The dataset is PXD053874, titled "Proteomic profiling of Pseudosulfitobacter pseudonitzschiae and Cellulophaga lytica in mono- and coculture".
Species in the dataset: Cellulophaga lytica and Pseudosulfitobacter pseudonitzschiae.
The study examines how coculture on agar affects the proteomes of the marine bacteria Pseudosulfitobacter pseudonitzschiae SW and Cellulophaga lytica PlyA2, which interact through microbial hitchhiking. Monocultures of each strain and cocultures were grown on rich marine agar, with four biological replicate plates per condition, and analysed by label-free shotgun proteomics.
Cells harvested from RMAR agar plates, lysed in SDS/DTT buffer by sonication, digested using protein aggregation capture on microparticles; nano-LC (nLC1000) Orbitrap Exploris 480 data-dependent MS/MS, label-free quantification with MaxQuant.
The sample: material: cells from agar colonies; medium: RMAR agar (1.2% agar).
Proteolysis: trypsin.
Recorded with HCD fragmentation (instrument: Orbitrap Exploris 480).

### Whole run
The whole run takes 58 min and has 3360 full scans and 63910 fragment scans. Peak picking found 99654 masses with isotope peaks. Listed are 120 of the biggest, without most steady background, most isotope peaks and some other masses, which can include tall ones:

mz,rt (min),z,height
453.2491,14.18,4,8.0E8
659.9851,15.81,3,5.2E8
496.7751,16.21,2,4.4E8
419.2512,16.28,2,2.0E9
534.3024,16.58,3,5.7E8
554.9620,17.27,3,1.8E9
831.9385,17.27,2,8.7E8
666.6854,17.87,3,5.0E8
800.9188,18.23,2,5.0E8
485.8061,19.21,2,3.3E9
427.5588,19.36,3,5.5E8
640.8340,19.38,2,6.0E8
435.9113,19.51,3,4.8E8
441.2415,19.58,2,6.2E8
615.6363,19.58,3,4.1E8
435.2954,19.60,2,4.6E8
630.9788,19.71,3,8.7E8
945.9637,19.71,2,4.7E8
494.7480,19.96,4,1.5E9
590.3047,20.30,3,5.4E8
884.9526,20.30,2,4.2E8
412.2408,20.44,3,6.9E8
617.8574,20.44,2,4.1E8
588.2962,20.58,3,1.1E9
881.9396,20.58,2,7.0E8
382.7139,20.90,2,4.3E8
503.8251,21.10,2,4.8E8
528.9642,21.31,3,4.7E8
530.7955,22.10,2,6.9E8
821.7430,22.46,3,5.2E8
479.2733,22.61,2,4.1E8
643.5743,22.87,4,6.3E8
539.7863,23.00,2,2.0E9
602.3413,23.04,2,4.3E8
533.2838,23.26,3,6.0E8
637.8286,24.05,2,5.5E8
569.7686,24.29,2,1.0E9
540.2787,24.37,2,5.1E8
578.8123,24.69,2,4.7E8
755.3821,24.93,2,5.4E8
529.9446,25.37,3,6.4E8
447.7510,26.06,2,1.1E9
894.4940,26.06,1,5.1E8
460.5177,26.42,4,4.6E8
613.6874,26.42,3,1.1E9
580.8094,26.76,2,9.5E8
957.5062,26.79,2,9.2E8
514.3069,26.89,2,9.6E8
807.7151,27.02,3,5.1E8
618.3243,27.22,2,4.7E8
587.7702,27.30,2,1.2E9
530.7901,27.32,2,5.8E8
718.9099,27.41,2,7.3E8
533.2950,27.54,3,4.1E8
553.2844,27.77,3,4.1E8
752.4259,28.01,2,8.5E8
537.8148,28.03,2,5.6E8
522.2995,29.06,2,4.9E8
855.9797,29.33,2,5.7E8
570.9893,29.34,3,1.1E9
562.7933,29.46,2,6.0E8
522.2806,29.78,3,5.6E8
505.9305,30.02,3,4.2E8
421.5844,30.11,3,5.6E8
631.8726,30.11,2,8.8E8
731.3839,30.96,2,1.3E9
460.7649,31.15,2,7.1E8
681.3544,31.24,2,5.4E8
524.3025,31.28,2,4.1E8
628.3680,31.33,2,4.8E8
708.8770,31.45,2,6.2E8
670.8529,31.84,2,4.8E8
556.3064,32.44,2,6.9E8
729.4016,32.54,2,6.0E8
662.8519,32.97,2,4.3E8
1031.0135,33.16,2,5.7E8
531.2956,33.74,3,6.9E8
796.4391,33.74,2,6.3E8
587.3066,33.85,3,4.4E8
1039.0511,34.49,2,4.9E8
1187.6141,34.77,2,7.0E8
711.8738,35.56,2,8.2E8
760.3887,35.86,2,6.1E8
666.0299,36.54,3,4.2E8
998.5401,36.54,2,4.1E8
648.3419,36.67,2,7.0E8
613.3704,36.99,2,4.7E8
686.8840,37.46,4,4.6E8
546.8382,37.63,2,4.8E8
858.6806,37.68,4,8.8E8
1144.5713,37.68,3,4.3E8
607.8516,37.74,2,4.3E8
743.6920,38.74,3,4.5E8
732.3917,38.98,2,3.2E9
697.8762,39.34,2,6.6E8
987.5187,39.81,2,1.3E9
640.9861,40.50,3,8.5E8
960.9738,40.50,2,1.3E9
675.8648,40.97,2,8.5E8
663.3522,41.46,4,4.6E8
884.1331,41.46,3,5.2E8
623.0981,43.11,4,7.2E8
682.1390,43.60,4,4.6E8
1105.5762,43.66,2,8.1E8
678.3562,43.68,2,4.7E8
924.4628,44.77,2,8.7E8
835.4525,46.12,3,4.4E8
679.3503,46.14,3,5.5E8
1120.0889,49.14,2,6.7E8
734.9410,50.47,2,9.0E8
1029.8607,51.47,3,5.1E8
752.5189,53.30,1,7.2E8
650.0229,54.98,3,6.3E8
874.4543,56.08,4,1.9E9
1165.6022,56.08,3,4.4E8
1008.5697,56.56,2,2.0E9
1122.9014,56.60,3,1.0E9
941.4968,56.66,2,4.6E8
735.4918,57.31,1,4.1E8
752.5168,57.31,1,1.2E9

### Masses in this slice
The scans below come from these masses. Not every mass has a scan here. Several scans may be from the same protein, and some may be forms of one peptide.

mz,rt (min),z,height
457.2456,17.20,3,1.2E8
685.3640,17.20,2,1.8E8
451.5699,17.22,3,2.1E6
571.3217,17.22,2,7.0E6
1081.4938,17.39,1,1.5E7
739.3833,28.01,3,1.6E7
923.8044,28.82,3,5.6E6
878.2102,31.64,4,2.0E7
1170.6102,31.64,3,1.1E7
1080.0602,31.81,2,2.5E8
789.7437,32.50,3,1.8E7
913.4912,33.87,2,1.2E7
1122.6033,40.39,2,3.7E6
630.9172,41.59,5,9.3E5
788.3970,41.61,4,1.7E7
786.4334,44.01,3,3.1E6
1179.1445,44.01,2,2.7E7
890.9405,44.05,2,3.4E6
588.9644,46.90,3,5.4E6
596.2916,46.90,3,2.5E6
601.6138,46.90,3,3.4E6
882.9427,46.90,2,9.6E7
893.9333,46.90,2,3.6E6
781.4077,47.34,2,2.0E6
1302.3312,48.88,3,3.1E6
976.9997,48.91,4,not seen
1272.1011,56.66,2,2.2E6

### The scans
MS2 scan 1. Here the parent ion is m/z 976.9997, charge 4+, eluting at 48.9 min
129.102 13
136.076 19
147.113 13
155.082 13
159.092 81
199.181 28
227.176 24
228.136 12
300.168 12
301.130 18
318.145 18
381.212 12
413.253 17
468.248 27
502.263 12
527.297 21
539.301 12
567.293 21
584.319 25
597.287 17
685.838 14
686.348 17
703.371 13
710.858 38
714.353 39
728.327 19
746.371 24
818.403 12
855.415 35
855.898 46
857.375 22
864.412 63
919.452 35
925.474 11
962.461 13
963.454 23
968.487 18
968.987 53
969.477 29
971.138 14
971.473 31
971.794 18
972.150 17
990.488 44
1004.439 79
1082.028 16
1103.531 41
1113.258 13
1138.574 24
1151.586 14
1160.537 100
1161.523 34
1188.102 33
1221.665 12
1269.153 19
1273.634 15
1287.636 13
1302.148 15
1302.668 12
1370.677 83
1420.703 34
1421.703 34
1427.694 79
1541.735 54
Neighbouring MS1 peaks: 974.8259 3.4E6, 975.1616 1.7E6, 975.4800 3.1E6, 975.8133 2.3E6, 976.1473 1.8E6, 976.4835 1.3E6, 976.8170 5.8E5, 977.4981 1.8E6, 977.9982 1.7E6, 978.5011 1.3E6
Best match: GAIGQLTMAFANEWAGKGVNVNAIAPGYIATDNTEALR
Reliability: 60%
Source protein: 2-deoxy-D-gluconate 3-dehydrogenase (Celly_0409, F0RIB8), if the peptide is right
Fragment annotation: 136.08: imm. Y; 159.09: imm. W; 686.35: y6-NH3; 703.37: y6; 710.86: y13(2+); 746.37: y14(2+); 818.40: y7; 919.45: y8; 990.49: b10; 1420.70: y13; 1421.70: y13+i

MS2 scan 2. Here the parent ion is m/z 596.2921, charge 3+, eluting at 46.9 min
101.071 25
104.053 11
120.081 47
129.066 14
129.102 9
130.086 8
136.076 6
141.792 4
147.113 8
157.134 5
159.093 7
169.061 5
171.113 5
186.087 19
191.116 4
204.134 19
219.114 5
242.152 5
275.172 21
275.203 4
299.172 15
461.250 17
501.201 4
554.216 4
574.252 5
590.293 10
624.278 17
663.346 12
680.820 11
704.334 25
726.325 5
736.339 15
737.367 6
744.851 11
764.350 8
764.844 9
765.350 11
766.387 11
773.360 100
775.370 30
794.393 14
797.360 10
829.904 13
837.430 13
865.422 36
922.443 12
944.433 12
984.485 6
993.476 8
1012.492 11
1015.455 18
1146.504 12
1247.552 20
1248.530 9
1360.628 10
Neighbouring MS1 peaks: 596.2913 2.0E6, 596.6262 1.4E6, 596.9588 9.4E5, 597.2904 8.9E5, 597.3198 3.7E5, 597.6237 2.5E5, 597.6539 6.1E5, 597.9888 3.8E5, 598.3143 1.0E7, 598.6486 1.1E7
Best match: no confident match

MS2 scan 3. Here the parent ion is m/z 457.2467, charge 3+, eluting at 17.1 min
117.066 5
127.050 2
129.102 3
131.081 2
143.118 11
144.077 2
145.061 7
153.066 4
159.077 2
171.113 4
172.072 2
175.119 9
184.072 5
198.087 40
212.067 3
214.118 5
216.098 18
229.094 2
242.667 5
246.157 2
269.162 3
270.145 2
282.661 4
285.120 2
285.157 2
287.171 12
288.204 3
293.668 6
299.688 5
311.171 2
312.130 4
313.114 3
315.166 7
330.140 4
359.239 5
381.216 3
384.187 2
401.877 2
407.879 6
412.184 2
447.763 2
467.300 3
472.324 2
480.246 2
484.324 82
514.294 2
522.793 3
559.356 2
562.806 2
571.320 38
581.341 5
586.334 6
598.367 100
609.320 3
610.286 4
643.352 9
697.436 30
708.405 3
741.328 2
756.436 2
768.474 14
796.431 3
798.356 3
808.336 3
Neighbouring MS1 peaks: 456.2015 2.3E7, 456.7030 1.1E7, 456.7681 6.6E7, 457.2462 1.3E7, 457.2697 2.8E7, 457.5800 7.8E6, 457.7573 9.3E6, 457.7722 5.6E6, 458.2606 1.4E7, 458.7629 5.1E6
Best match: NNPERAESILAR
Reliability: 90%
Source protein: 2-deoxy-D-gluconate 3-dehydrogenase (Celly_0409, F0RIB8)
Fragment annotation: 175.12: y1; 212.07: b2-NH3; 229.09: b2; 246.16: y2; 359.24: y3; 381.22: y10(3+); 472.32: y4; 522.79: y9(2+); 559.36: y5; 562.81: y10-NH3(2+); 571.32: y10(2+)
Probably mixed in: GSAVNPVLR, charge 2, m/z 456.77; its peaks: 145.06: b2; 216.10: b3; 288.20: y2; 315.17: b4; 484.32: y4; 598.37: y5; 697.44: y6; 768.47: y7

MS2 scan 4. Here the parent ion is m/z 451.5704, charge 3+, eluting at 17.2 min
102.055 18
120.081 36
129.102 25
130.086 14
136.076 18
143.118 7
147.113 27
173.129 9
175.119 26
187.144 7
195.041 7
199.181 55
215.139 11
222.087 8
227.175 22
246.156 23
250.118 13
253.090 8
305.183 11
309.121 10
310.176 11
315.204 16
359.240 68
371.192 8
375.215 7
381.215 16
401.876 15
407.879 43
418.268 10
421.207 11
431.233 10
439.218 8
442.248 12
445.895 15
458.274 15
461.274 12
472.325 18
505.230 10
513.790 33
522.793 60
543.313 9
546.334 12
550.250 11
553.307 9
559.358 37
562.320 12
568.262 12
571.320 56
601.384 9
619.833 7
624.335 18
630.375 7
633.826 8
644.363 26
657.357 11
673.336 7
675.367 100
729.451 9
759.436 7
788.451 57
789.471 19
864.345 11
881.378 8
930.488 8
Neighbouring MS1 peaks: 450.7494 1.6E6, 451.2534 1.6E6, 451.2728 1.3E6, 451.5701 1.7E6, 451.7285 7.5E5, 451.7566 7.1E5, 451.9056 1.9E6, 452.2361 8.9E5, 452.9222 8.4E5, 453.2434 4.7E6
Relative to scan 3, the neutral mass is about 17.03 Da lighter. Shared peaks include that scan's y1, y2, y3, y4, y5, y9(2+), y10(2+) and y10(3+).
Best match: NN[Ammonia-loss]PERAESILAR
Reliability: 60%
Close rivals: N[Ammonia-loss]NPERAESILAR (prob. 15%)
Source protein: 2-deoxy-D-gluconate 3-dehydrogenase (Celly_0409, F0RIB8), if the peptide is right
Fragment annotation (best match): 102.06: imm. E; 175.12: y1; 195.04: b2-NH3; 246.16: y2; 309.12: b3; 359.24: y3; 381.22: y10(3+); 445.90: p-NH3(3+); 458.27: y8(2+); 472.33: y4; 513.79: y9-H2O(2+); 522.79: y9(2+); 559.36: y5; 562.32: y10-H2O(2+); 571.32: y10(2+); 619.83: y11(2+); 759.44: y7; 864.35: b8-NH3; 881.38: b8

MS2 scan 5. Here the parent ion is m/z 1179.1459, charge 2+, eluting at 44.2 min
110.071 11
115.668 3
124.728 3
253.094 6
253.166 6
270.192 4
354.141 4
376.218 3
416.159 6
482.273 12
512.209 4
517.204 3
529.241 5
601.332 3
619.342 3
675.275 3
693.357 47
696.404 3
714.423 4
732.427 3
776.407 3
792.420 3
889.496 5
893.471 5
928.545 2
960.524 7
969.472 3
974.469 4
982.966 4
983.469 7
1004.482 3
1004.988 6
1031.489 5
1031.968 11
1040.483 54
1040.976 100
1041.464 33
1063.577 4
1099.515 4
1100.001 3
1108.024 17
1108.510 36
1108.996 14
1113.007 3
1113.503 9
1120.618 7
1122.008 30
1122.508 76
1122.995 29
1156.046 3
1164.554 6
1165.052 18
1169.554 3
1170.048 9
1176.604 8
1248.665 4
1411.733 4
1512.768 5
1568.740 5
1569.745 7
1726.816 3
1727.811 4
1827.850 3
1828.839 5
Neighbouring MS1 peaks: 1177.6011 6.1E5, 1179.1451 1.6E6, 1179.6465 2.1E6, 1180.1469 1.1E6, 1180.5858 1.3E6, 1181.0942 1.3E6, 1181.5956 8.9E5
Best match: IVFTASLLTYQGGITVPGYAASK
Reliability: 90%
Source protein: 2-deoxy-D-gluconate 3-dehydrogenase (Celly_0409, F0RIB8)
Fragment annotation: 376.22: y4; 601.33: b6-H2O; 619.34: b6; 693.36: y7; 714.42: b7-H2O; 732.43: b7; 792.42: y8; 893.47: y9; 928.55: b9-H2O; 1063.58: y11; 1248.67: y13; 1411.73: y14; 1512.77: y15

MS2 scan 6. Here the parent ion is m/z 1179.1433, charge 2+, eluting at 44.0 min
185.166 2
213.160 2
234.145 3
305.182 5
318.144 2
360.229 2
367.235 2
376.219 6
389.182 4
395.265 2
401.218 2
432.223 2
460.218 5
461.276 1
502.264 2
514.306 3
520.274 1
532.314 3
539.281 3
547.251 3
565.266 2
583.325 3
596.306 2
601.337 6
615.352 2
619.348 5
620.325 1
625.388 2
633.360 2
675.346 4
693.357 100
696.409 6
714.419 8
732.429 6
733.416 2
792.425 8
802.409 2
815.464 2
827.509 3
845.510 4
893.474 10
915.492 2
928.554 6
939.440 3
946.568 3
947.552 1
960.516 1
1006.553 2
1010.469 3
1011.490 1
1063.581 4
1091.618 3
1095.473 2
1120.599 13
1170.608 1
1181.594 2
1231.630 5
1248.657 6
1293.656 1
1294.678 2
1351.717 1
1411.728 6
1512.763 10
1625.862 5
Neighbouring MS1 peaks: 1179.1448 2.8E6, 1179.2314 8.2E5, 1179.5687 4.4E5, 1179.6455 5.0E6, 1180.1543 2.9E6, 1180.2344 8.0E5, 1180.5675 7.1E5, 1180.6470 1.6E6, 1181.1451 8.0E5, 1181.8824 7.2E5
Same precursor as scan 5 and at about the same time. Recurring here: scan 5's y4, y7, y8, y9, y11, y13, y14 and y15.
Best match: IVFTASLLTYQGGITVPGYAASK
Reliability: 99%
Source protein: 2-deoxy-D-gluconate 3-dehydrogenase (Celly_0409, F0RIB8)
Fragment annotation: 185.17: a2; 213.16: b2; 234.15: y2; 305.18: y3; 318.14: int(PGY); 360.23: b3; 376.22: y4; 389.18: int(PGYA); 460.22: int(PGYAA); 461.28: b4; 514.31: b5-H2O; 532.31: b5; 539.28: y5; 547.25: int(PGYAAS); 596.31: y6; 601.34: b6-H2O; 619.35: b6; 675.35: y7-H2O; 693.36: y7; 714.42: b7-H2O; 732.43: b7; 792.43: y8; 827.51: b8-H2O; 845.51: b8; 893.47: y9; 928.55: b9-H2O; 946.57: b9; 1006.55: y10; 1063.58: y11; 1091.62: b10-H2O; 1120.60: y12; 1231.63: y13-NH3; 1248.66: y13; 1351.72: b13; 1411.73: y14; 1512.76: y15; 1625.86: y16

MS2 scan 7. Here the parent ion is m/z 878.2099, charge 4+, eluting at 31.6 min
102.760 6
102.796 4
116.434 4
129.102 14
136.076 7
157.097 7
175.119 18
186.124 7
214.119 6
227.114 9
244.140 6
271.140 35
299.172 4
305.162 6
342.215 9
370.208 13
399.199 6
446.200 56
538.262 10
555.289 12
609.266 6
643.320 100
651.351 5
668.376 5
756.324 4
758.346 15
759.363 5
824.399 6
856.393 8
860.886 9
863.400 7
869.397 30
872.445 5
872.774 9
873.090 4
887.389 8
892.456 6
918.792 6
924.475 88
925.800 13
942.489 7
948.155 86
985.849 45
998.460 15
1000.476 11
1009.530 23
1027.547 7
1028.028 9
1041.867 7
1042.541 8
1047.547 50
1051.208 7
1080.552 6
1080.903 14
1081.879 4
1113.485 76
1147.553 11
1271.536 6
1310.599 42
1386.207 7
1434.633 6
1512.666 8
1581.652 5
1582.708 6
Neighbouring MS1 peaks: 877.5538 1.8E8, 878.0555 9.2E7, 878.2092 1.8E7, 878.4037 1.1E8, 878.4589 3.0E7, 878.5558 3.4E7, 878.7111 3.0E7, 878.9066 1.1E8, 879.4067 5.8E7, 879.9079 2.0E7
Best match: GVNVNAIAPGYIATDNTEALRNNPERAESILAR
Reliability: 90%
Source protein: 2-deoxy-D-gluconate 3-dehydrogenase (Celly_0409, F0RIB8)
Fragment annotation: 129.10: a2; 136.08: imm. Y; 157.10: b2; 175.12: y1; 186.12: int(VN-CO); 214.12: int(VN); 271.14: b3; 299.17: int(NAI); 342.22: y3-NH3; 370.21: b4; 399.20: int(NVNA); 538.26: b6-NH3; 555.29: b6; 651.35: b7-NH3; 668.38: b7; 924.48: y25(3+); 948.16: y26(3+); 985.85: y27(3+); 1009.53: y28(3+); 1027.55: y18(2+); 1047.55: y29(3+); 1051.21: b30(3+); 1080.55: y30(3+); 1386.21: y25(2+)
Probably mixed in: SRSDYFLEDGTYFR, charge 2, m/z 878.40; its peaks: 244.14: b2; 446.20: b4; 609.27: b5; 643.32: y5; 758.35: y6; 887.39: y7; 998.46: b8; 1000.48: y8; 1113.49: b9; 1310.60: y10; 1512.67: y12

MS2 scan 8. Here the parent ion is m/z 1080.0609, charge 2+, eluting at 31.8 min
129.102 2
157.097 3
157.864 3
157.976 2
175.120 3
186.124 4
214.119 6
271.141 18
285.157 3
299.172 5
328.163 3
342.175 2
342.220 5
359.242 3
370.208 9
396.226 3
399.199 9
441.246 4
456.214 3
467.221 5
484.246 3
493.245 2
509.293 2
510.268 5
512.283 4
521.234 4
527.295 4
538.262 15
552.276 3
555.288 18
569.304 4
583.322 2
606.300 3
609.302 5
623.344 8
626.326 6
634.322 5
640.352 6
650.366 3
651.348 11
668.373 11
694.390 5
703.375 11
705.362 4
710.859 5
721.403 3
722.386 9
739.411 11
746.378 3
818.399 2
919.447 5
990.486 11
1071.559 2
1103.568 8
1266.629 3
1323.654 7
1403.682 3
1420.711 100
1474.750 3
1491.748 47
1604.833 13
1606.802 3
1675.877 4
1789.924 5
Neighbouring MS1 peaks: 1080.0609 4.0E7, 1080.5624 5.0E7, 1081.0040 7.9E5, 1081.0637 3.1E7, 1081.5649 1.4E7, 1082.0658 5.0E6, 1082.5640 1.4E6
Compared with scan 7, this peptide measures about 1350.70 Da lighter. Shared peaks include scan 7's b2, b3, b4, b6, b7 and y1. Moved by the same mass, divided by the ion's charge: that scan's y25(2+) to 710.86 (y13(2+) here).
Best match: GVNVNAIAPGYIATDNTEALR
Reliability: 99%
Source protein: 2-deoxy-D-gluconate 3-dehydrogenase (Celly_0409, F0RIB8)
Fragment annotation: 129.10: a2; 157.10: b2; 175.12: y1; 186.12: int(VN-CO); 214.12: int(VN); 271.14: b3; 285.16: int(VNA); 299.17: int(NAI); 328.16: int(NVN); 359.24: y3; 370.21: b4; 399.20: int(NVNA); 467.22: b5-NH3; 484.25: b5; 527.30: a6; 538.26: b6-NH3; 555.29: b6; 650.37: b7-H2O; 651.35: b7-NH3; 668.37: b7; 703.38: y6; 710.86: y13(2+); 721.40: b8-H2O; 722.39: b8-NH3; 739.41: b8; 746.38: y14(2+); 818.40: y7; 919.45: y8; 990.49: y9; 1071.56: p-NH3(2+); 1103.57: y10; 1266.63: y11; 1323.65: y12; 1403.68: y13-NH3; 1420.71: y13; 1491.75: y14; 1604.83: y15; 1675.88: y16; 1789.92: y17

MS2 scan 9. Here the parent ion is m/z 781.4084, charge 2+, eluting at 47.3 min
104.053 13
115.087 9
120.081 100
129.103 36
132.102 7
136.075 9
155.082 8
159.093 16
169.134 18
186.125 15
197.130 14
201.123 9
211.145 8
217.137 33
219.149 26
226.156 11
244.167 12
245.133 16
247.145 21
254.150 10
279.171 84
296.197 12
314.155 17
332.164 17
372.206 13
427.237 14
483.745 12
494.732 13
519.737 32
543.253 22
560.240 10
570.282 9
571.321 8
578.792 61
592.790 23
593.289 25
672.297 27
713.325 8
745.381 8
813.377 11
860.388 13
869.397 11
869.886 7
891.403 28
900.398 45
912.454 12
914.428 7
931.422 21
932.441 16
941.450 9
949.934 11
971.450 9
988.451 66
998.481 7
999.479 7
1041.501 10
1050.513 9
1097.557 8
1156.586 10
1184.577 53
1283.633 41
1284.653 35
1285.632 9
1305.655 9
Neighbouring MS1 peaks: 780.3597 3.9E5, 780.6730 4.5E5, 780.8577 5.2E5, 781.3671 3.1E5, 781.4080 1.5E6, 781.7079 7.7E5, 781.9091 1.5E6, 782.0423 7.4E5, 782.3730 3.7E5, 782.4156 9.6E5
Best match: WGKPEDFAGPVVFL
Reliability: 99%
Source protein: 2-deoxy-D-gluconate 3-dehydrogenase (Celly_0409, F0RIB8)
Fragment annotation: 120.08: imm. F; 132.10: y1; 159.09: imm. W; 254.15: int(GPV); 279.17: y2; 296.20: int(PVV); 372.21: b3; 494.73: b9(2+); 543.25: b10(2+); 592.79: b11(2+); 593.29: b11(2+)+i; 713.33: b6; 860.39: b7; 931.42: b8; 988.45: b9; 1184.58: b11; 1283.63: b12

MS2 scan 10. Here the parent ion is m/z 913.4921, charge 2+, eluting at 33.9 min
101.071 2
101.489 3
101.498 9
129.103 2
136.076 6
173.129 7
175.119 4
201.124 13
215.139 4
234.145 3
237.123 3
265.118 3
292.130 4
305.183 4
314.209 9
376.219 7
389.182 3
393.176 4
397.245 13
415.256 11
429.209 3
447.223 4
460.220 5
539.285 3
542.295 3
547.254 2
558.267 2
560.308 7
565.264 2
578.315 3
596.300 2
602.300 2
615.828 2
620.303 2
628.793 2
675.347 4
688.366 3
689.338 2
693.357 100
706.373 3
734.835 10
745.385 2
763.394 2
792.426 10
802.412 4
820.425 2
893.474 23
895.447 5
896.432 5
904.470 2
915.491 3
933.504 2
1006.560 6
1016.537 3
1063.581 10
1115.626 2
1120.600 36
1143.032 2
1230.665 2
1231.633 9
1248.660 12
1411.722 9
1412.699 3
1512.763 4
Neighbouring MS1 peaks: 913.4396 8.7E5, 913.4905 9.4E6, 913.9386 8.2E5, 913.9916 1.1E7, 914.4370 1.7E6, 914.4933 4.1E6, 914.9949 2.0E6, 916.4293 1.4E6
Relative to scan 6, the neutral mass is about 531.30 Da lighter. Shared peaks include scan 6's y8, y9, y10, y11, y12, y13, y14 and y15. Shifted by that mass: scan 6's b7 to 201.12 (b2 here), b8 to 314.21 (b3 here), b9 to 415.26 (b4 here), b13 to 820.43 (b8 here).
Best match: SLLTYQGGITVPGYAASK
Reliability: 99%
Source protein: 2-deoxy-D-gluconate 3-dehydrogenase (Celly_0409, F0RIB8)
Fragment annotation: 101.07: imm. Q; 129.10: y1-H2O; 136.08: imm. Y; 173.13: a2; 201.12: b2; 215.14: int(LT); 234.15: y2; 237.12: int(TY-CO); 265.12: int(TY); 292.13: int(YQ); 305.18: y3; 314.21: b3; 376.22: y4; 389.18: int(PGYA); 393.18: int(TYQ); 397.25: b4-H2O; 415.26: b4; 460.22: int(PGYAA); 539.29: y5; 547.25: int(PGYAAS); 560.31: b5-H2O; 578.32: b5; 596.30: y6; 615.83: y13-H2O(2+); 675.35: y7-H2O; 688.37: b6-H2O; 693.36: y7; 706.37: b6; 745.39: b7-H2O; 763.39: b7; 792.43: y8; 802.41: b8-H2O; 820.43: b8; 893.47: y9; 915.49: b9-H2O; 933.50: b9; 1006.56: y10; 1016.54: b10-H2O; 1063.58: y11; 1120.60: y12; 1230.67: b12; 1231.63: y13-NH3; 1248.66: y13; 1411.72: y14; 1512.76: y15

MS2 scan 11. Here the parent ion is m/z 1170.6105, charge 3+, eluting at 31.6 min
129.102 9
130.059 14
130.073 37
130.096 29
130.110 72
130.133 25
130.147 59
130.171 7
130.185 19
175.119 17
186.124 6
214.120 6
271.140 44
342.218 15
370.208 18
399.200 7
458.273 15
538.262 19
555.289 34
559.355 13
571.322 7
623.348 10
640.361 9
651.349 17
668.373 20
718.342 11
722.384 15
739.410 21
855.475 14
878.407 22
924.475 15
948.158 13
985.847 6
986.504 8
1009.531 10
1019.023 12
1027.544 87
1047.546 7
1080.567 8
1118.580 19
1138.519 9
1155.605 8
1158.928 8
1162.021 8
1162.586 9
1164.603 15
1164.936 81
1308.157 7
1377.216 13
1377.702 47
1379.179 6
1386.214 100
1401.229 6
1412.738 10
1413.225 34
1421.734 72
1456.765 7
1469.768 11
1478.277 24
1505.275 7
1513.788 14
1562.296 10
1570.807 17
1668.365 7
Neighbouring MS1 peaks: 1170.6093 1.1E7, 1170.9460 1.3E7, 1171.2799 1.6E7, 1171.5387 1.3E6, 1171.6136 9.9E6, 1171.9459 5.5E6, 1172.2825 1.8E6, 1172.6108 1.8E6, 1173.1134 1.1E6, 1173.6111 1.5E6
The same neutral mass as scan 7, in a different charge state and at about the same time. The peaks in common include that scan's b3, b4, b6, b7, y1, y18(2+), y25(2+) and y30(3+).
Best match: GVNVNAIAPGYIATDNTEALRNNPERAESILAR
Reliability: 90%
Source protein: 2-deoxy-D-gluconate 3-dehydrogenase (Celly_0409, F0RIB8)
Fragment annotation: 129.10: a2; 175.12: y1; 186.12: int(VN-CO); 214.12: int(VN); 271.14: b3; 342.22: y3-NH3; 370.21: b4; 399.20: int(NVNA); 458.27: y8(2+); 538.26: b6-NH3; 555.29: b6; 559.36: y5; 571.32: y10(2+); 651.35: b7-NH3; 668.37: b7; 722.38: b8-NH3; 739.41: b8; 855.48: y15(2+); 1019.02: y18-NH3(2+); 1027.54: y18(2+); 1080.57: y30(3+); 1118.58: y31(3+); 1162.59: y21-NH3(2+); 1164.60: p-H2O(3+); 1164.94: p-NH3(3+); 1377.22: y25-H2O(2+); 1377.70: y25-NH3(2+); 1386.21: y25(2+); 1412.74: y26-H2O(2+); 1413.23: y26-NH3(2+); 1421.73: y26(2+); 1469.77: y27-NH3(2+); 1478.28: y27(2+); 1505.28: y28-NH3(2+); 1513.79: y28(2+); 1562.30: y29-NH3(2+); 1570.81: b16; 1668.37: b32(2+)

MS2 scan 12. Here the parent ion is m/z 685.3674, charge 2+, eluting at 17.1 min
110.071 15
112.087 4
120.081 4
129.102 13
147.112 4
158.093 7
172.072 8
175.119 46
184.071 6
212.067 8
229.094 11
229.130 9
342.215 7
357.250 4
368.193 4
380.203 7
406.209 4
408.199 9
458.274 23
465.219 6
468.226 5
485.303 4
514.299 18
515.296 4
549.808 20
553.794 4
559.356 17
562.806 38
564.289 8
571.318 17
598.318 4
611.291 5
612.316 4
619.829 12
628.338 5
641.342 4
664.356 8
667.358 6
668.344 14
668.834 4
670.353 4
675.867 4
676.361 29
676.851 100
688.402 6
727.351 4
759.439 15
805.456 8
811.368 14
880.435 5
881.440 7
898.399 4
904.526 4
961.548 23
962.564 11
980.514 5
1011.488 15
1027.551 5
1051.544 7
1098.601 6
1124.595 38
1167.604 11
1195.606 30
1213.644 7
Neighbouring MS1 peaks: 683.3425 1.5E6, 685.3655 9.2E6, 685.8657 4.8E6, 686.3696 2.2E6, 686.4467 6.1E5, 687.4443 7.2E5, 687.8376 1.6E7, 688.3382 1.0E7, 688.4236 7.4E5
Same neutral mass as scan 3, at another charge and at about the same time. Recurring here: that scan's b2, y1, y5 and y10(2+).
Best match: NNPERAESILAR
Reliability: 99%
Source protein: 2-deoxy-D-gluconate 3-dehydrogenase (Celly_0409, F0RIB8)
Fragment annotation: 112.09: imm. R-NH3; 158.09: y1-NH3; 175.12: y1; 212.07: b2-NH3; 229.09: b2; 229.13: y2-NH3; 342.22: y3-NH3; 458.27: y8(2+); 553.79: b10-H2O(2+); 559.36: y5; 562.81: y10-NH3(2+); 571.32: y10(2+); 598.32: b11(2+); 611.29: b5; 619.83: y11-NH3(2+); 628.34: y11(2+); 676.36: p-H2O(2+); 676.85: p-NH3(2+); 688.40: y6; 759.44: y7; 811.37: b7; 898.40: b8; 1011.49: b9; 1027.55: y9-NH3; 1124.60: y10-NH3; 1195.61: b11

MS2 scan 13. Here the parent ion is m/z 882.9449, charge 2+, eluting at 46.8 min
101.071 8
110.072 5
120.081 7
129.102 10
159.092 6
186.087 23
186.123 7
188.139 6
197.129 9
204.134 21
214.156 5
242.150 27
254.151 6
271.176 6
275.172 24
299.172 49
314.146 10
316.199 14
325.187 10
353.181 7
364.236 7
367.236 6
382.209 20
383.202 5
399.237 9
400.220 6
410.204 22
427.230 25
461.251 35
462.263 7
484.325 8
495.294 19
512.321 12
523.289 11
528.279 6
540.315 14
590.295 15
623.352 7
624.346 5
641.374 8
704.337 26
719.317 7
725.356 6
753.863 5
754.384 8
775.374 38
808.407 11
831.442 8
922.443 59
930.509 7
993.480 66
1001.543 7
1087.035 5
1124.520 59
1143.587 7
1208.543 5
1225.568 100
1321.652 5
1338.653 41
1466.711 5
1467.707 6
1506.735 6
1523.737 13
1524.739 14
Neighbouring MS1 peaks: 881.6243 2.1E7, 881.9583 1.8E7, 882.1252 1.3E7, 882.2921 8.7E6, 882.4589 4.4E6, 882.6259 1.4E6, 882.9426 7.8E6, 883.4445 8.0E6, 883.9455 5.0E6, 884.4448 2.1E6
Best match: GAIGQLTMAFANEWAGK
Reliability: 99%
Source protein: 2-deoxy-D-gluconate 3-dehydrogenase (Celly_0409, F0RIB8)
Fragment annotation: 101.07: a2; 120.08: imm. F; 129.10: y1-H2O; 159.09: imm. W; 186.09: int(GQ); 186.12: y2-H2O; 204.13: y2; 214.16: a3; 242.15: b3; 271.18: a4; 275.17: y3; 299.17: b4; 399.24: a5; 400.22: int(GQLT); 410.20: b5-NH3; 427.23: b5; 461.25: y4; 512.32: a6; 523.29: b6-NH3; 540.32: b6; 590.30: y5; 623.35: b7-H2O; 704.34: y6; 753.86: y14-NH3(2+); 775.37: y7; 922.44: y8; 993.48: y9; 1124.52: y10; 1208.54: y11-NH3; 1225.57: y11; 1338.65: y12; 1466.71: y13; 1467.71: y13+i; 1523.74: y14; 1524.74: y14+i

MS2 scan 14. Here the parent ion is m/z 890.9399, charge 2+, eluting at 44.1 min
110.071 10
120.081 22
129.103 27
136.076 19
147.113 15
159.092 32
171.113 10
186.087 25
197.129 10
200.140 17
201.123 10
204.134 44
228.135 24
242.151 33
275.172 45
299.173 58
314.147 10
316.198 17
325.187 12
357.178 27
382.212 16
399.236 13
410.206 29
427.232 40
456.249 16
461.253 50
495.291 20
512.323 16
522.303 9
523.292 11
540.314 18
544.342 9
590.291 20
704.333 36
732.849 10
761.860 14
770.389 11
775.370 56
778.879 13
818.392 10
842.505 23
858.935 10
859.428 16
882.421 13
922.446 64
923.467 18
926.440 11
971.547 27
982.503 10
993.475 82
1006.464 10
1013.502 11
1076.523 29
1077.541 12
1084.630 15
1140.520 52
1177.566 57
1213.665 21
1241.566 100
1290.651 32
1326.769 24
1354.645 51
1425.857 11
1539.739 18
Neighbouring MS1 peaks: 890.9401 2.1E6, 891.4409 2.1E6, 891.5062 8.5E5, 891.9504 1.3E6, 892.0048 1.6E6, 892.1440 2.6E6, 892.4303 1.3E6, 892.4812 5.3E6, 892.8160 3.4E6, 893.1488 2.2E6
Compared with scan 13, the neutral mass is about 15.99 Da heavier. Recurring here: that scan's y2, y3, y4, y5, y6, y7, y8 and y9. Shifted by that mass: scan 13's y10 to 1140.52, y11 to 1241.57, y12 to 1354.65, y14 to 1539.74.
Best match: GAIGQLTM[Oxidation]AFANEWAGK
Reliability: 99%
Source protein: 2-deoxy-D-gluconate 3-dehydrogenase (Celly_0409, F0RIB8)
Fragment annotation: 120.08: imm. F; 129.10: y1-H2O; 147.11: y1; 159.09: imm. W; 171.11: int(IG); 186.09: int(GQ); 204.13: y2; 242.15: b3; 275.17: y3; 299.17: b4; 399.24: a5; 410.21: b5-NH3; 427.23: b5; 461.25: y4; 512.32: a6; 522.30: b6-H2O; 523.29: b6-NH3; 540.31: b6; 590.29: y5; 704.33: y6; 732.85: y13-H2O(2+); 761.86: y14-NH3(2+); 770.39: b8-H2O; 775.37: y7; 818.39: y15-NH3(2+); 858.94: p-CH4SO(2+); 859.43: b9; 882.42: p-NH3(2+); 922.45: y8; 993.48: y9; 1076.52: y10-CH4SO; 1077.54: b11; 1140.52: y10; 1177.57: y11-CH4SO; 1241.57: y11; 1290.65: y12-CH4SO; 1354.65: y12; 1539.74: y14
Probably mixed in: NIEVLELEGLQGVAGLK, charge 2, m/z 891.51; its peaks: 228.14: b2; 357.18: b3; 456.25: b4; 544.34: y6; 842.51: y9; 971.55: y10; 1084.63: y11; 1326.77: y13

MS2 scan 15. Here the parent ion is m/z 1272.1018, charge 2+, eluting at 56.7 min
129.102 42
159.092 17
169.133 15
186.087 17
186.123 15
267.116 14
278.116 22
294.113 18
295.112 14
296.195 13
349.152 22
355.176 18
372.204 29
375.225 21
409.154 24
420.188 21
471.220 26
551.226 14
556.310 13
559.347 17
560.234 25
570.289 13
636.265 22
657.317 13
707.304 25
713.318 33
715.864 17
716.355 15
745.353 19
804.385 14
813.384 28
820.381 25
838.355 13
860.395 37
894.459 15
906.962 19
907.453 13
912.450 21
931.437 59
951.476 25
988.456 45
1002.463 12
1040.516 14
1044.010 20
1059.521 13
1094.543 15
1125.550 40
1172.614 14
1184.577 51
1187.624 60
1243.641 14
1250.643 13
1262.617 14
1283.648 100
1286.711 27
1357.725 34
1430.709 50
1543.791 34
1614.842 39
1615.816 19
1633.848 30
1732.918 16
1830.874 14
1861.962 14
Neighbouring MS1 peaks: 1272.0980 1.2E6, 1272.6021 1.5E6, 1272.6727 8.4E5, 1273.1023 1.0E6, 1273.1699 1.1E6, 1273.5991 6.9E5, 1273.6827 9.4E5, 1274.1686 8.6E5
Against scan 9, this peptide measures about 981.39 Da heavier. Shared peaks include that scan's b3, b6, b7, b8, b9, b11 and b12.
Best match: WGKPEDFAGPVVFLASEAANYMSG
Reliability: 99%
Source protein: 2-deoxy-D-gluconate 3-dehydrogenase (Celly_0409, F0RIB8)
Fragment annotation: 159.09: imm. W; 186.09: int(AN); 186.12: int(GK); 267.12: int(YM-CO); 278.12: int(NY); 294.11: y3; 295.11: int(YM); 296.20: int(PVV); 349.15: int(ANY); 355.18: b3-NH3; 372.20: b3; 409.15: int(NYM); 420.19: int(AANY); 560.23: int(PEDFA); 713.32: b6; 715.86: b13(2+); 860.40: b7; 906.96: b17-H2O(2+); 907.45: b17-NH3(2+); 931.44: b8; 951.48: b18(2+); 988.46: b9; 1044.01: b20(2+); 1125.55: b21(2+); 1184.58: b11; 1283.65: b12; 1430.71: b13; 1543.79: b14; 1614.84: b15

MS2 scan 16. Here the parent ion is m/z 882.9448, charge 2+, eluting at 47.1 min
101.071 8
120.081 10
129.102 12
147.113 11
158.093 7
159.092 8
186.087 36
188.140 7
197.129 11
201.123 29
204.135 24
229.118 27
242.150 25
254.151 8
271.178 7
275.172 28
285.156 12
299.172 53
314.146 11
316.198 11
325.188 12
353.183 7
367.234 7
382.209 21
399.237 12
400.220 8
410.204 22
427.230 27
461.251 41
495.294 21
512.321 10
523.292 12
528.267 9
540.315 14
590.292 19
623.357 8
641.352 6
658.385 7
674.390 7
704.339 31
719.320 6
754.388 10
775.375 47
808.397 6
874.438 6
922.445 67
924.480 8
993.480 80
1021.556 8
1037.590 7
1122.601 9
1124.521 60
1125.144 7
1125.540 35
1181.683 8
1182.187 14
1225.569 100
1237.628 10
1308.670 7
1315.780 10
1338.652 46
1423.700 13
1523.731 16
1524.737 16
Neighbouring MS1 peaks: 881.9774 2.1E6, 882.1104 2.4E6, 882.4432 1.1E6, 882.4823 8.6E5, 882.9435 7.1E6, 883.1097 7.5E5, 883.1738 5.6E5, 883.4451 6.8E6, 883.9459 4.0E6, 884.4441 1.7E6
The same precursor as scan 13 and at about the same time. The peaks in common include that scan's y6, y7, y8, y9, y10, y11, y12 and y14.
Best match: GAIGQLTMAFANEWAGK
Reliability: 99%
Source protein: 2-deoxy-D-gluconate 3-dehydrogenase (Celly_0409, F0RIB8)
Fragment annotation: 101.07: a2; 120.08: imm. F; 129.10: y1-H2O; 147.11: y1; 158.09: int(GQ-CO); 159.09: imm. W; 186.09: int(GQ); 204.14: y2; 242.15: b3; 271.18: a4; 275.17: y3; 299.17: b4; 399.24: a5; 400.22: int(GQLT); 410.20: b5-NH3; 427.23: b5; 461.25: y4; 512.32: a6; 523.29: b6-NH3; 540.32: b6; 590.29: y5; 623.36: b7-H2O; 704.34: y6; 754.39: b8-H2O; 775.38: y7; 922.45: y8; 993.48: y9; 1124.52: y10; 1225.57: y11; 1338.65: y12; 1523.73: y14; 1524.74: y14+i

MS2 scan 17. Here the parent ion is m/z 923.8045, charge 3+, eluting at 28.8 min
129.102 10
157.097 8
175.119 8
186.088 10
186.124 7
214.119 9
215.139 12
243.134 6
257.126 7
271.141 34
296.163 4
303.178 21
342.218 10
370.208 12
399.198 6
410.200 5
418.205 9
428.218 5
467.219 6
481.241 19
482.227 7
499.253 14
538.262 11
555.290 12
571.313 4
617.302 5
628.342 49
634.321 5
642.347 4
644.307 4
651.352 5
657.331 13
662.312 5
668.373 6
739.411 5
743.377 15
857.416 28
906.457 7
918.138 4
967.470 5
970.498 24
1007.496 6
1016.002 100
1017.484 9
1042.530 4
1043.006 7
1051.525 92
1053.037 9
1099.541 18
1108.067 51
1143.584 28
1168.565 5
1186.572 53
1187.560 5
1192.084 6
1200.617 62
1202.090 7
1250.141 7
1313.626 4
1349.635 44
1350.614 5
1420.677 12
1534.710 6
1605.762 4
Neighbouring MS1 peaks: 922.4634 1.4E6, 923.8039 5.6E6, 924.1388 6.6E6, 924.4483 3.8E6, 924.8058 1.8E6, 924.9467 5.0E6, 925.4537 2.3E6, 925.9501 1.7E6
Against scan 8, the neutral mass is about 610.28 Da heavier. The peaks in common include that scan's b2, b3, b4, b6, b7, b8 and y1. Moved by the same mass, divided by the ion's charge: that scan's y13(2+) to 1016.00 (y18(2+) here), y14(2+) to 1051.53 (y19(2+) here).
Best match: GVNVNAIAPGYIATDNTEALRNNPER
Reliability: 90%
Source protein: 2-deoxy-D-gluconate 3-dehydrogenase (Celly_0409, F0RIB8)
Fragment annotation: 129.10: a2; 157.10: b2; 175.12: y1; 186.09: int(NA); 186.12: int(VN-CO); 214.12: int(VN); 271.14: b3; 370.21: b4; 399.20: int(NVNA); 467.22: b5-NH3; 538.26: b6-NH3; 555.29: b6; 651.35: b7-NH3; 657.33: y11(2+); 668.37: b7; 739.41: b8; 857.42: y15(2+); 918.14: p-NH3(3+); 967.47: y17(2+); 1007.50: y18-NH3(2+); 1016.00: y18(2+); 1042.53: y19-H2O(2+); 1043.01: y19-NH3(2+); 1051.53: y19(2+); 1099.54: y20-NH3(2+); 1108.07: y20(2+); 1143.58: y21(2+); 1192.08: y22-NH3(2+); 1200.62: y22(2+); 1250.14: y23(2+)
Probably mixed in: EIANAYSELNDPIDQR, charge 2, m/z 924.45; its peaks: 243.13: b2; 303.18: y2; 418.21: y3; 428.22: b4; 499.25: b5; 628.34: y5; 662.31: b6; 970.50: y8; 1186.57: y10; 1349.64: y11; 1420.68: y12; 1534.71: y13; 1605.76: y14

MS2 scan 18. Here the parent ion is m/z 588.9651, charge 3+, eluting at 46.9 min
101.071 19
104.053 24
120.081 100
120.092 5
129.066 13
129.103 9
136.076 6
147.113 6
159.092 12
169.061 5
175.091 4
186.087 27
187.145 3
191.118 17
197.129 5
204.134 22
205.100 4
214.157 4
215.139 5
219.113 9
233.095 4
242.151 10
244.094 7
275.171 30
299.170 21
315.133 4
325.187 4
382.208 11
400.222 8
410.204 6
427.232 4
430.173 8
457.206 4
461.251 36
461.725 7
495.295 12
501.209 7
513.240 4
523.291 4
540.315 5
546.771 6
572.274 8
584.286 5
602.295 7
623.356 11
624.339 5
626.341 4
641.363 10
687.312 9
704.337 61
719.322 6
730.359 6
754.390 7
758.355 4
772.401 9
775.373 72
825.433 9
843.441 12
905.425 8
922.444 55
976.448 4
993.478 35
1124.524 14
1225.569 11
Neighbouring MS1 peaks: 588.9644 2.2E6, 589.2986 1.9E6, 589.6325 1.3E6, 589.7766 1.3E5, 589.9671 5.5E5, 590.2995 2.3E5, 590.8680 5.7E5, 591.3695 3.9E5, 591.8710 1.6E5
The same neutral mass as scan 16, at another charge and at about the same time. Shared peaks include that scan's y3, y4, y6, y7, y8, y9, y10 and y11.
Best match: GAIGQLTMAFANEWAGK
Reliability: 99%
Source protein: 2-deoxy-D-gluconate 3-dehydrogenase (Celly_0409, F0RIB8)
Fragment annotation: 101.07: a2; 104.05: imm. M; 120.08: imm. F; 129.07: b2; 129.10: y1-H2O; 147.11: y1; 159.09: imm. W; 186.09: int(GQ); 187.15: int(LT-CO); 191.12: int(AF-CO); 197.13: int(LT-H2O); 204.13: y2; 205.10: int(TM-CO); 214.16: a3; 215.14: int(LT); 219.11: int(AF); 233.10: int(TM); 242.15: b3; 244.09: int(NE); 275.17: y3; 299.17: b4; 315.13: int(ANE); 400.22: int(GQLT); 410.20: b5-NH3; 427.23: b5; 430.17: int(NEW); 461.25: y4; 461.73: y8(2+); 501.21: int(ANEW); 523.29: b6-NH3; 540.32: b6; 623.36: b7-H2O; 624.34: b7-NH3; 641.36: b7; 687.31: y6-NH3; 704.34: y6; 754.39: b8-H2O; 758.36: y7-NH3; 772.40: b8; 775.37: y7; 825.43: b9-H2O; 843.44: b9; 905.43: y8-NH3; 922.44: y8; 976.45: y9-NH3; 993.48: y9; 1124.52: y10; 1225.57: y11

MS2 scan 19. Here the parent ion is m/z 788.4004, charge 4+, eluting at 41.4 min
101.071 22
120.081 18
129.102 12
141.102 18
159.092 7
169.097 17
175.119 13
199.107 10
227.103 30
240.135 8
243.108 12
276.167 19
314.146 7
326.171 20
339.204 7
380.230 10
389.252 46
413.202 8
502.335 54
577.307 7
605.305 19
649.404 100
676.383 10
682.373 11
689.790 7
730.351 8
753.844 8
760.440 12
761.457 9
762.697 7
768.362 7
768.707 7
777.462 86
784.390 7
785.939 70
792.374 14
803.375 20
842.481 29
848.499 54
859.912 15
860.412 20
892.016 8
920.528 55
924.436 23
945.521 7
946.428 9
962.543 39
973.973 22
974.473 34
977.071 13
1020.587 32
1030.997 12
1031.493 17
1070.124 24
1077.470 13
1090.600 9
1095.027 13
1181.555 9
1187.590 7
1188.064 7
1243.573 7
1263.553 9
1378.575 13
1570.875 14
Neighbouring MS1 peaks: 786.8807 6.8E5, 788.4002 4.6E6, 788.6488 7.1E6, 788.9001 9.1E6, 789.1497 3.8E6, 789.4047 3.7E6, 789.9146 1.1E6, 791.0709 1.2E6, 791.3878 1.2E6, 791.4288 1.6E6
Best match: APAVEHPDEMWDKVIEVNQNAQFILTR
Reliability: 99%
Source protein: 2-deoxy-D-gluconate 3-dehydrogenase (Celly_0409, F0RIB8)
Fragment annotation: 101.07: imm. Q; 120.08: imm. F; 141.10: a2; 159.09: imm. W; 169.10: b2; 175.12: y1; 240.14: b3; 243.11: int(NQ); 276.17: y2; 314.15: int(QNA); 339.20: b4; 380.23: y6-H2O(2+); 389.25: y3; 502.34: y4; 577.31: a6; 605.31: b6; 649.40: y5; 689.79: b12(2+); 730.35: b19(3+); 753.84: b13(2+); 760.44: y6-NH3; 768.36: b20(3+); 777.46: y6; 803.38: b14(2+); 848.50: y7; 859.91: b15(2+); 860.41: b15(2+)+i; 924.44: b16(2+); 945.52: y8-NH3; 946.43: b9; 962.54: y8; 973.97: b17(2+); 974.47: b17(2+)+i; 1031.00: b18(2+); 1031.49: b18(2+)+i; 1077.47: b10; 1090.60: y9; 1095.03: b19(2+); 1263.55: b11; 1378.58: b12

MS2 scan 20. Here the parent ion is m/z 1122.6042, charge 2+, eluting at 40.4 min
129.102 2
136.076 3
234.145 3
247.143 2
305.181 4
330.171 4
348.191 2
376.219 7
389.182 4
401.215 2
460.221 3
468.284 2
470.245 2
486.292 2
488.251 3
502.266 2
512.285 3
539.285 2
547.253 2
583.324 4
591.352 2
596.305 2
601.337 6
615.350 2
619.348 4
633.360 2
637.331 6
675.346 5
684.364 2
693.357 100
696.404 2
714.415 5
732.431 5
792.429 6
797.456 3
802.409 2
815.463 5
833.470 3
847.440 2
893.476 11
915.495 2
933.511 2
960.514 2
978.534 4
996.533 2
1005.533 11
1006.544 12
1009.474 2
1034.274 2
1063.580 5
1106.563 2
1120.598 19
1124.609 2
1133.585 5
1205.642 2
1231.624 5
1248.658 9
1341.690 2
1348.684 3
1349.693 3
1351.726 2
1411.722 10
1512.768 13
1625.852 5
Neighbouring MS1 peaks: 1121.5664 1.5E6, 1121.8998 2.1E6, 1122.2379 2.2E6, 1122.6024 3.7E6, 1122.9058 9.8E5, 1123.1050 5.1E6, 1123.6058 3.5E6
Against scan 6, the neutral mass is about 113.08 Da lighter. Shared peaks include scan 6's y9, y10, y11, y12, y13, y14, y15 and y16. Shifted by that mass: scan 6's b3 to 247.14 (b2 here), b4 to 348.19 (b3 here), b7 to 619.35 (b6 here), b8 to 732.43 (b7 here).
Best match: VFTASLLTYQGGITVPGYAASK
Reliability: 99%
Source protein: 2-deoxy-D-gluconate 3-dehydrogenase (Celly_0409, F0RIB8)
Fragment annotation: 129.10: y1-H2O; 136.08: imm. Y; 234.15: y2; 247.14: b2; 305.18: y3; 348.19: b3; 376.22: y4; 389.18: int(PGYA); 401.22: b4-H2O; 460.22: int(PGYAA); 488.25: b5-H2O; 539.29: y5; 547.25: int(PGYAAS); 591.35: a6; 596.31: y6; 601.34: b6-H2O; 619.35: b6; 675.35: y7-H2O; 693.36: y7; 714.42: b7-H2O; 732.43: b7; 792.43: y8; 815.46: b8-H2O; 833.47: b8; 893.48: y9; 978.53: b9-H2O; 996.53: b9; 1006.54: y10; 1063.58: y11; 1120.60: y12; 1124.61: b10; 1231.62: y13-NH3; 1248.66: y13; 1351.73: b13; 1411.72: y14; 1512.77: y15; 1625.85: y16

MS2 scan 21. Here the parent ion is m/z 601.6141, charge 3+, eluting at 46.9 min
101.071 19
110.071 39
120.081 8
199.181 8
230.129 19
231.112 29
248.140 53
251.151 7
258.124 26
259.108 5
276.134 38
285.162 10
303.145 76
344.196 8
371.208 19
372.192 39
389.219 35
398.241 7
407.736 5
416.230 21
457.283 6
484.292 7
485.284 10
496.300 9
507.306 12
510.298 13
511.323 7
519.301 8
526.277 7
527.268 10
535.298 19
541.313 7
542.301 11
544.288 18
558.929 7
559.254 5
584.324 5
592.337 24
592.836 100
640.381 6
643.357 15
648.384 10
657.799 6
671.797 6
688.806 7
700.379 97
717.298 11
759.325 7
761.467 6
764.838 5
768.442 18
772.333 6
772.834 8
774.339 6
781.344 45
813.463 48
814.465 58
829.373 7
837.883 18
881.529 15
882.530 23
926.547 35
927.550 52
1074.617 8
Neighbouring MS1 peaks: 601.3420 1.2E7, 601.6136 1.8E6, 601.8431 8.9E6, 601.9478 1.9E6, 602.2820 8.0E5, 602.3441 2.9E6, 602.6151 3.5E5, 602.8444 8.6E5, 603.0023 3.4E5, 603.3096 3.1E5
Best match: none found

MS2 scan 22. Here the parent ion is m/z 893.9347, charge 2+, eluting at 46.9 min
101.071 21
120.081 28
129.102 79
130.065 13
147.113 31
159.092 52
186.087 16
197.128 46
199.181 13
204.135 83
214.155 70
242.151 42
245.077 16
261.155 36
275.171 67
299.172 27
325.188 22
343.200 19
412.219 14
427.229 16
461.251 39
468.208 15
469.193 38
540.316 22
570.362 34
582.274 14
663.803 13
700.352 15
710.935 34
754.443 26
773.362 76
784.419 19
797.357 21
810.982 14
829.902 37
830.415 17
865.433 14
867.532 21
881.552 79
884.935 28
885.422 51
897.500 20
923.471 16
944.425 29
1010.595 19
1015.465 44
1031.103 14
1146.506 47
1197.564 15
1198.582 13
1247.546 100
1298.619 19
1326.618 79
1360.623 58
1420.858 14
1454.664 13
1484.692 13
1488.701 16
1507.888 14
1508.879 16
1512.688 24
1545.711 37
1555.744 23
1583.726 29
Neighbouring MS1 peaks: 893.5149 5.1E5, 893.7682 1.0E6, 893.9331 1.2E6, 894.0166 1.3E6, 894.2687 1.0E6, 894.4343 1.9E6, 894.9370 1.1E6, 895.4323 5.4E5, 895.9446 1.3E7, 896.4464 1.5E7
Compared with scan 13, this peptide measures about 21.98 Da heavier. The peaks in common include scan 13's b3, b4, b5, b6, y2, y3 and y4. Shifted by that mass: that scan's y7 to 797.36, y8 to 944.43, y9 to 1015.47, y10 to 1146.51, y11 to 1247.55.
Best match: GAIGQLTMAFANEWAGK plus a sodium ion in place of a proton (+21.982 Da), site not determined
Reliability: 90%
Source protein: 2-deoxy-D-gluconate 3-dehydrogenase (Celly_0409, F0RIB8)
Fragment annotation: 101.07: a2; 120.08: imm. F; 129.10: y1-H2O; 147.11: y1; 159.09: imm. W; 186.09: int(GQ); 204.14: y2; 214.16: a3; 242.15: b3; 275.17: y3; 299.17: b4; 325.19: int(QLT-H2O); 343.20: int(QLT); 427.23: b5; 461.25: y4; 540.32: b6; 773.36: y14(2+); 797.36: y7; 829.90: y15(2+); 865.43: y16(2+); 884.94: p-H2O(2+); 885.42: p-NH3(2+); 944.43: y8; 1015.47: y9; 1146.51: y10; 1247.55: y11; 1298.62: a13; 1326.62: b13; 1360.62: y12; 1484.69: a14; 1488.70: y13; 1512.69: b14; 1545.71: y14; 1555.74: a15; 1583.73: b15

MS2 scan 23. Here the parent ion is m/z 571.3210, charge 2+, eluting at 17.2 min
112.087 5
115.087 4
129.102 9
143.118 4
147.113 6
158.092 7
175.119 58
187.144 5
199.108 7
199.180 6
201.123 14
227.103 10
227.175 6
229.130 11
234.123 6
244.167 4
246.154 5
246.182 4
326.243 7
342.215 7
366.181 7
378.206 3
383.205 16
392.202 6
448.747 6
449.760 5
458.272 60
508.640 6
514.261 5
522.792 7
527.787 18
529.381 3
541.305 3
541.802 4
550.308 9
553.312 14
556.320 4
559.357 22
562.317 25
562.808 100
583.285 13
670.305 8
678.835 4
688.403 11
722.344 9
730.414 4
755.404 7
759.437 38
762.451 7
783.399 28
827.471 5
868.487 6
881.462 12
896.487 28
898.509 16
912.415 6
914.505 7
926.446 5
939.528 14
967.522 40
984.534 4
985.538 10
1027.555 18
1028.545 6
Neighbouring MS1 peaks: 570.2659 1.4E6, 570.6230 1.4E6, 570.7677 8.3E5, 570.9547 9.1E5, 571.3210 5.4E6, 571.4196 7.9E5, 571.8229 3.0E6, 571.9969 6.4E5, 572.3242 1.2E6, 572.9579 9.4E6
Compared with scan 3, this peptide measures about 228.09 Da lighter. The two peak together, so the shorter may have broken off the longer in the ion source. Shared peaks include that scan's y1, y2, y5 and y9(2+).
Best match: PERAESILAR
Reliability: 99%
Source protein: 2-deoxy-D-gluconate 3-dehydrogenase (Celly_0409, F0RIB8)
Fragment annotation: 112.09: imm. R-NH3; 158.09: y1-NH3; 175.12: y1; 199.11: a2; 199.18: int(IL-CO); 201.12: int(SI); 227.10: b2; 227.18: int(IL); 229.13: y2-NH3; 246.15: y2; 342.22: y3-NH3; 366.18: b3-NH3; 383.21: b3; 392.20: b7(2+); 448.75: b8(2+); 449.76: y8-NH3(2+); 458.27: y8(2+); 522.79: y9(2+); 559.36: y5; 562.32: p-H2O(2+); 562.81: p-NH3(2+); 583.29: b5; 688.40: y6; 755.40: a7; 759.44: y7; 783.40: b7; 868.49: a8; 896.49: b8; 898.51: y8-NH3; 939.53: a9; 967.52: b9; 1027.56: y9-NH3

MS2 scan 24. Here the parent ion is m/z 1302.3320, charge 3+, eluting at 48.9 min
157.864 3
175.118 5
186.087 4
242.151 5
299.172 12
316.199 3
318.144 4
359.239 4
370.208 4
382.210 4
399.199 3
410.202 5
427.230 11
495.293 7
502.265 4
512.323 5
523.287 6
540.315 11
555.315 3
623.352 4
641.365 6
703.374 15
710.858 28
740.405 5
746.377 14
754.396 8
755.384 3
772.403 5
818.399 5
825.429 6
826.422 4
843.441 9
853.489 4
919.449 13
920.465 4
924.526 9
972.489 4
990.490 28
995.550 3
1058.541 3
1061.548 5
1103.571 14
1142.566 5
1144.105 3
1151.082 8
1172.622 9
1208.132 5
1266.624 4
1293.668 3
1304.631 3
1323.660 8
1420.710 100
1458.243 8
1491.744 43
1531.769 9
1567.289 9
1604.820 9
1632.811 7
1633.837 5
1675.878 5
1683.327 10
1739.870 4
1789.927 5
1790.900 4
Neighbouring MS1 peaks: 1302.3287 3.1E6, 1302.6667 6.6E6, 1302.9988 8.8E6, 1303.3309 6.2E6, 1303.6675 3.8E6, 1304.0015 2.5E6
Against scan 8, this peptide measures about 1745.87 Da heavier. Shared peaks include that scan's y12, y13, y13(2+), y14, y14(2+), y15, y16 and y17.
Best match: GAIGQLTMAFANEWAGKGVNVNAIAPGYIATDNTEALR
Reliability: 99%
Source protein: 2-deoxy-D-gluconate 3-dehydrogenase (Celly_0409, F0RIB8)
Fragment annotation: 175.12: y1; 186.09: int(GQ); 242.15: b3; 299.17: b4; 318.14: int(PGY); 359.24: y3; 370.21: int(AIGQ); 399.20: int(NVNA); 410.20: b5-NH3; 427.23: b5; 502.27: int(PGYIA); 512.32: a6; 523.29: b6-NH3; 540.32: b6; 623.35: b7-H2O; 641.37: b7; 703.37: y6; 710.86: y13(2+); 746.38: y14(2+); 754.40: b8-H2O; 755.38: b8-NH3; 772.40: b8; 818.40: y7; 825.43: b9-H2O; 826.42: b9-NH3; 843.44: b9; 919.45: y8; 972.49: b10-H2O; 1058.54: b21(2+); 1061.55: b11; 1103.57: y10; 1142.57: b23-NH3(2+); 1144.11: y22(2+); 1151.08: b23(2+); 1172.62: y23(2+); 1208.13: y24(2+); 1266.62: y11; 1304.63: b13; 1323.66: y12; 1420.71: y13; 1458.24: b29(2+); 1491.74: y14; 1531.77: y29(2+); 1567.29: y30(2+); 1604.82: y15; 1632.81: y31(2+); 1675.88: y16; 1683.33: y32(2+); 1739.87: y33(2+); 1789.93: y17

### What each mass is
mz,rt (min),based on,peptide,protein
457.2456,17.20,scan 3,NNPERAESILAR,2-deoxy-D-gluconate 3-dehydrogenase (F0RIB8)
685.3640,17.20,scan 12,NNPERAESILAR,2-deoxy-D-gluconate 3-dehydrogenase (F0RIB8)
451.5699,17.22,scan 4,NN[Ammonia-loss]PERAESILAR (uncertain),"2-deoxy-D-gluconate 3-dehydrogenase (F0RIB8), if the peptide is right"
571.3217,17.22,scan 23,PERAESILAR,2-deoxy-D-gluconate 3-dehydrogenase (F0RIB8)
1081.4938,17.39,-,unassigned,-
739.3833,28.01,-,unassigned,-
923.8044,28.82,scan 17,GVNVNAIAPGYIATDNTEALRNNPER,2-deoxy-D-gluconate 3-dehydrogenase (F0RIB8)
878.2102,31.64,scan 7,GVNVNAIAPGYIATDNTEALRNNPERAESILAR,2-deoxy-D-gluconate 3-dehydrogenase (F0RIB8)
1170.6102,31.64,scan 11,GVNVNAIAPGYIATDNTEALRNNPERAESILAR,2-deoxy-D-gluconate 3-dehydrogenase (F0RIB8)
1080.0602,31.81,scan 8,GVNVNAIAPGYIATDNTEALR,2-deoxy-D-gluconate 3-dehydrogenase (F0RIB8)
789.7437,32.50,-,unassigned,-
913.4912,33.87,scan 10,SLLTYQGGITVPGYAASK,2-deoxy-D-gluconate 3-dehydrogenase (F0RIB8)
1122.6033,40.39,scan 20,VFTASLLTYQGGITVPGYAASK,2-deoxy-D-gluconate 3-dehydrogenase (F0RIB8)
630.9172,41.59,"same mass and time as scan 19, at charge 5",APAVEHPDEMWDKVIEVNQNAQFILTR,2-deoxy-D-gluconate 3-dehydrogenase (F0RIB8)
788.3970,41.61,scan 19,APAVEHPDEMWDKVIEVNQNAQFILTR,2-deoxy-D-gluconate 3-dehydrogenase (F0RIB8)
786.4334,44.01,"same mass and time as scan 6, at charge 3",IVFTASLLTYQGGITVPGYAASK,2-deoxy-D-gluconate 3-dehydrogenase (F0RIB8)
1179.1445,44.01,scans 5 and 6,IVFTASLLTYQGGITVPGYAASK,2-deoxy-D-gluconate 3-dehydrogenase (F0RIB8)
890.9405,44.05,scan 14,GAIGQLTM[Oxidation]AFANEWAGK,2-deoxy-D-gluconate 3-dehydrogenase (F0RIB8)
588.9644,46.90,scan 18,GAIGQLTMAFANEWAGK,2-deoxy-D-gluconate 3-dehydrogenase (F0RIB8)
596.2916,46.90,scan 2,unassigned,-
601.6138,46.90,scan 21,unassigned,-
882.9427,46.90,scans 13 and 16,GAIGQLTMAFANEWAGK,2-deoxy-D-gluconate 3-dehydrogenase (F0RIB8)
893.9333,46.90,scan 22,"GAIGQLTMAFANEWAGK and a sodium ion in place of a proton (+21.982 Da), position not fixed by the fragments",2-deoxy-D-gluconate 3-dehydrogenase (F0RIB8)
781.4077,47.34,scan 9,WGKPEDFAGPVVFL,2-deoxy-D-gluconate 3-dehydrogenase (F0RIB8)
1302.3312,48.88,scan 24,GAIGQLTMAFANEWAGKGVNVNAIAPGYIATDNTEALR,2-deoxy-D-gluconate 3-dehydrogenase (F0RIB8)
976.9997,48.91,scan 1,GAIGQLTMAFANEWAGKGVNVNAIAPGYIATDNTEALR (uncertain),"2-deoxy-D-gluconate 3-dehydrogenase (F0RIB8), if the peptide is right"
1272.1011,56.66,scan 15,WGKPEDFAGPVVFLASEAANYMSG,2-deoxy-D-gluconate 3-dehydrogenase (F0RIB8)

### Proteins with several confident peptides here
- Scans 3, 5, 6, 7, 8, 9, 10, 11, 12, 13, 14, 15, 16, 17, 18, 19, 20, 22, 23 and 24: 13 peptides of 2-deoxy-D-gluconate 3-dehydrogenase (Celly_0409, F0RIB8). These scans cover residues 103-129, 143-215 and 221-244 of its 256 residues. Scans 1 and 4 may belong here too.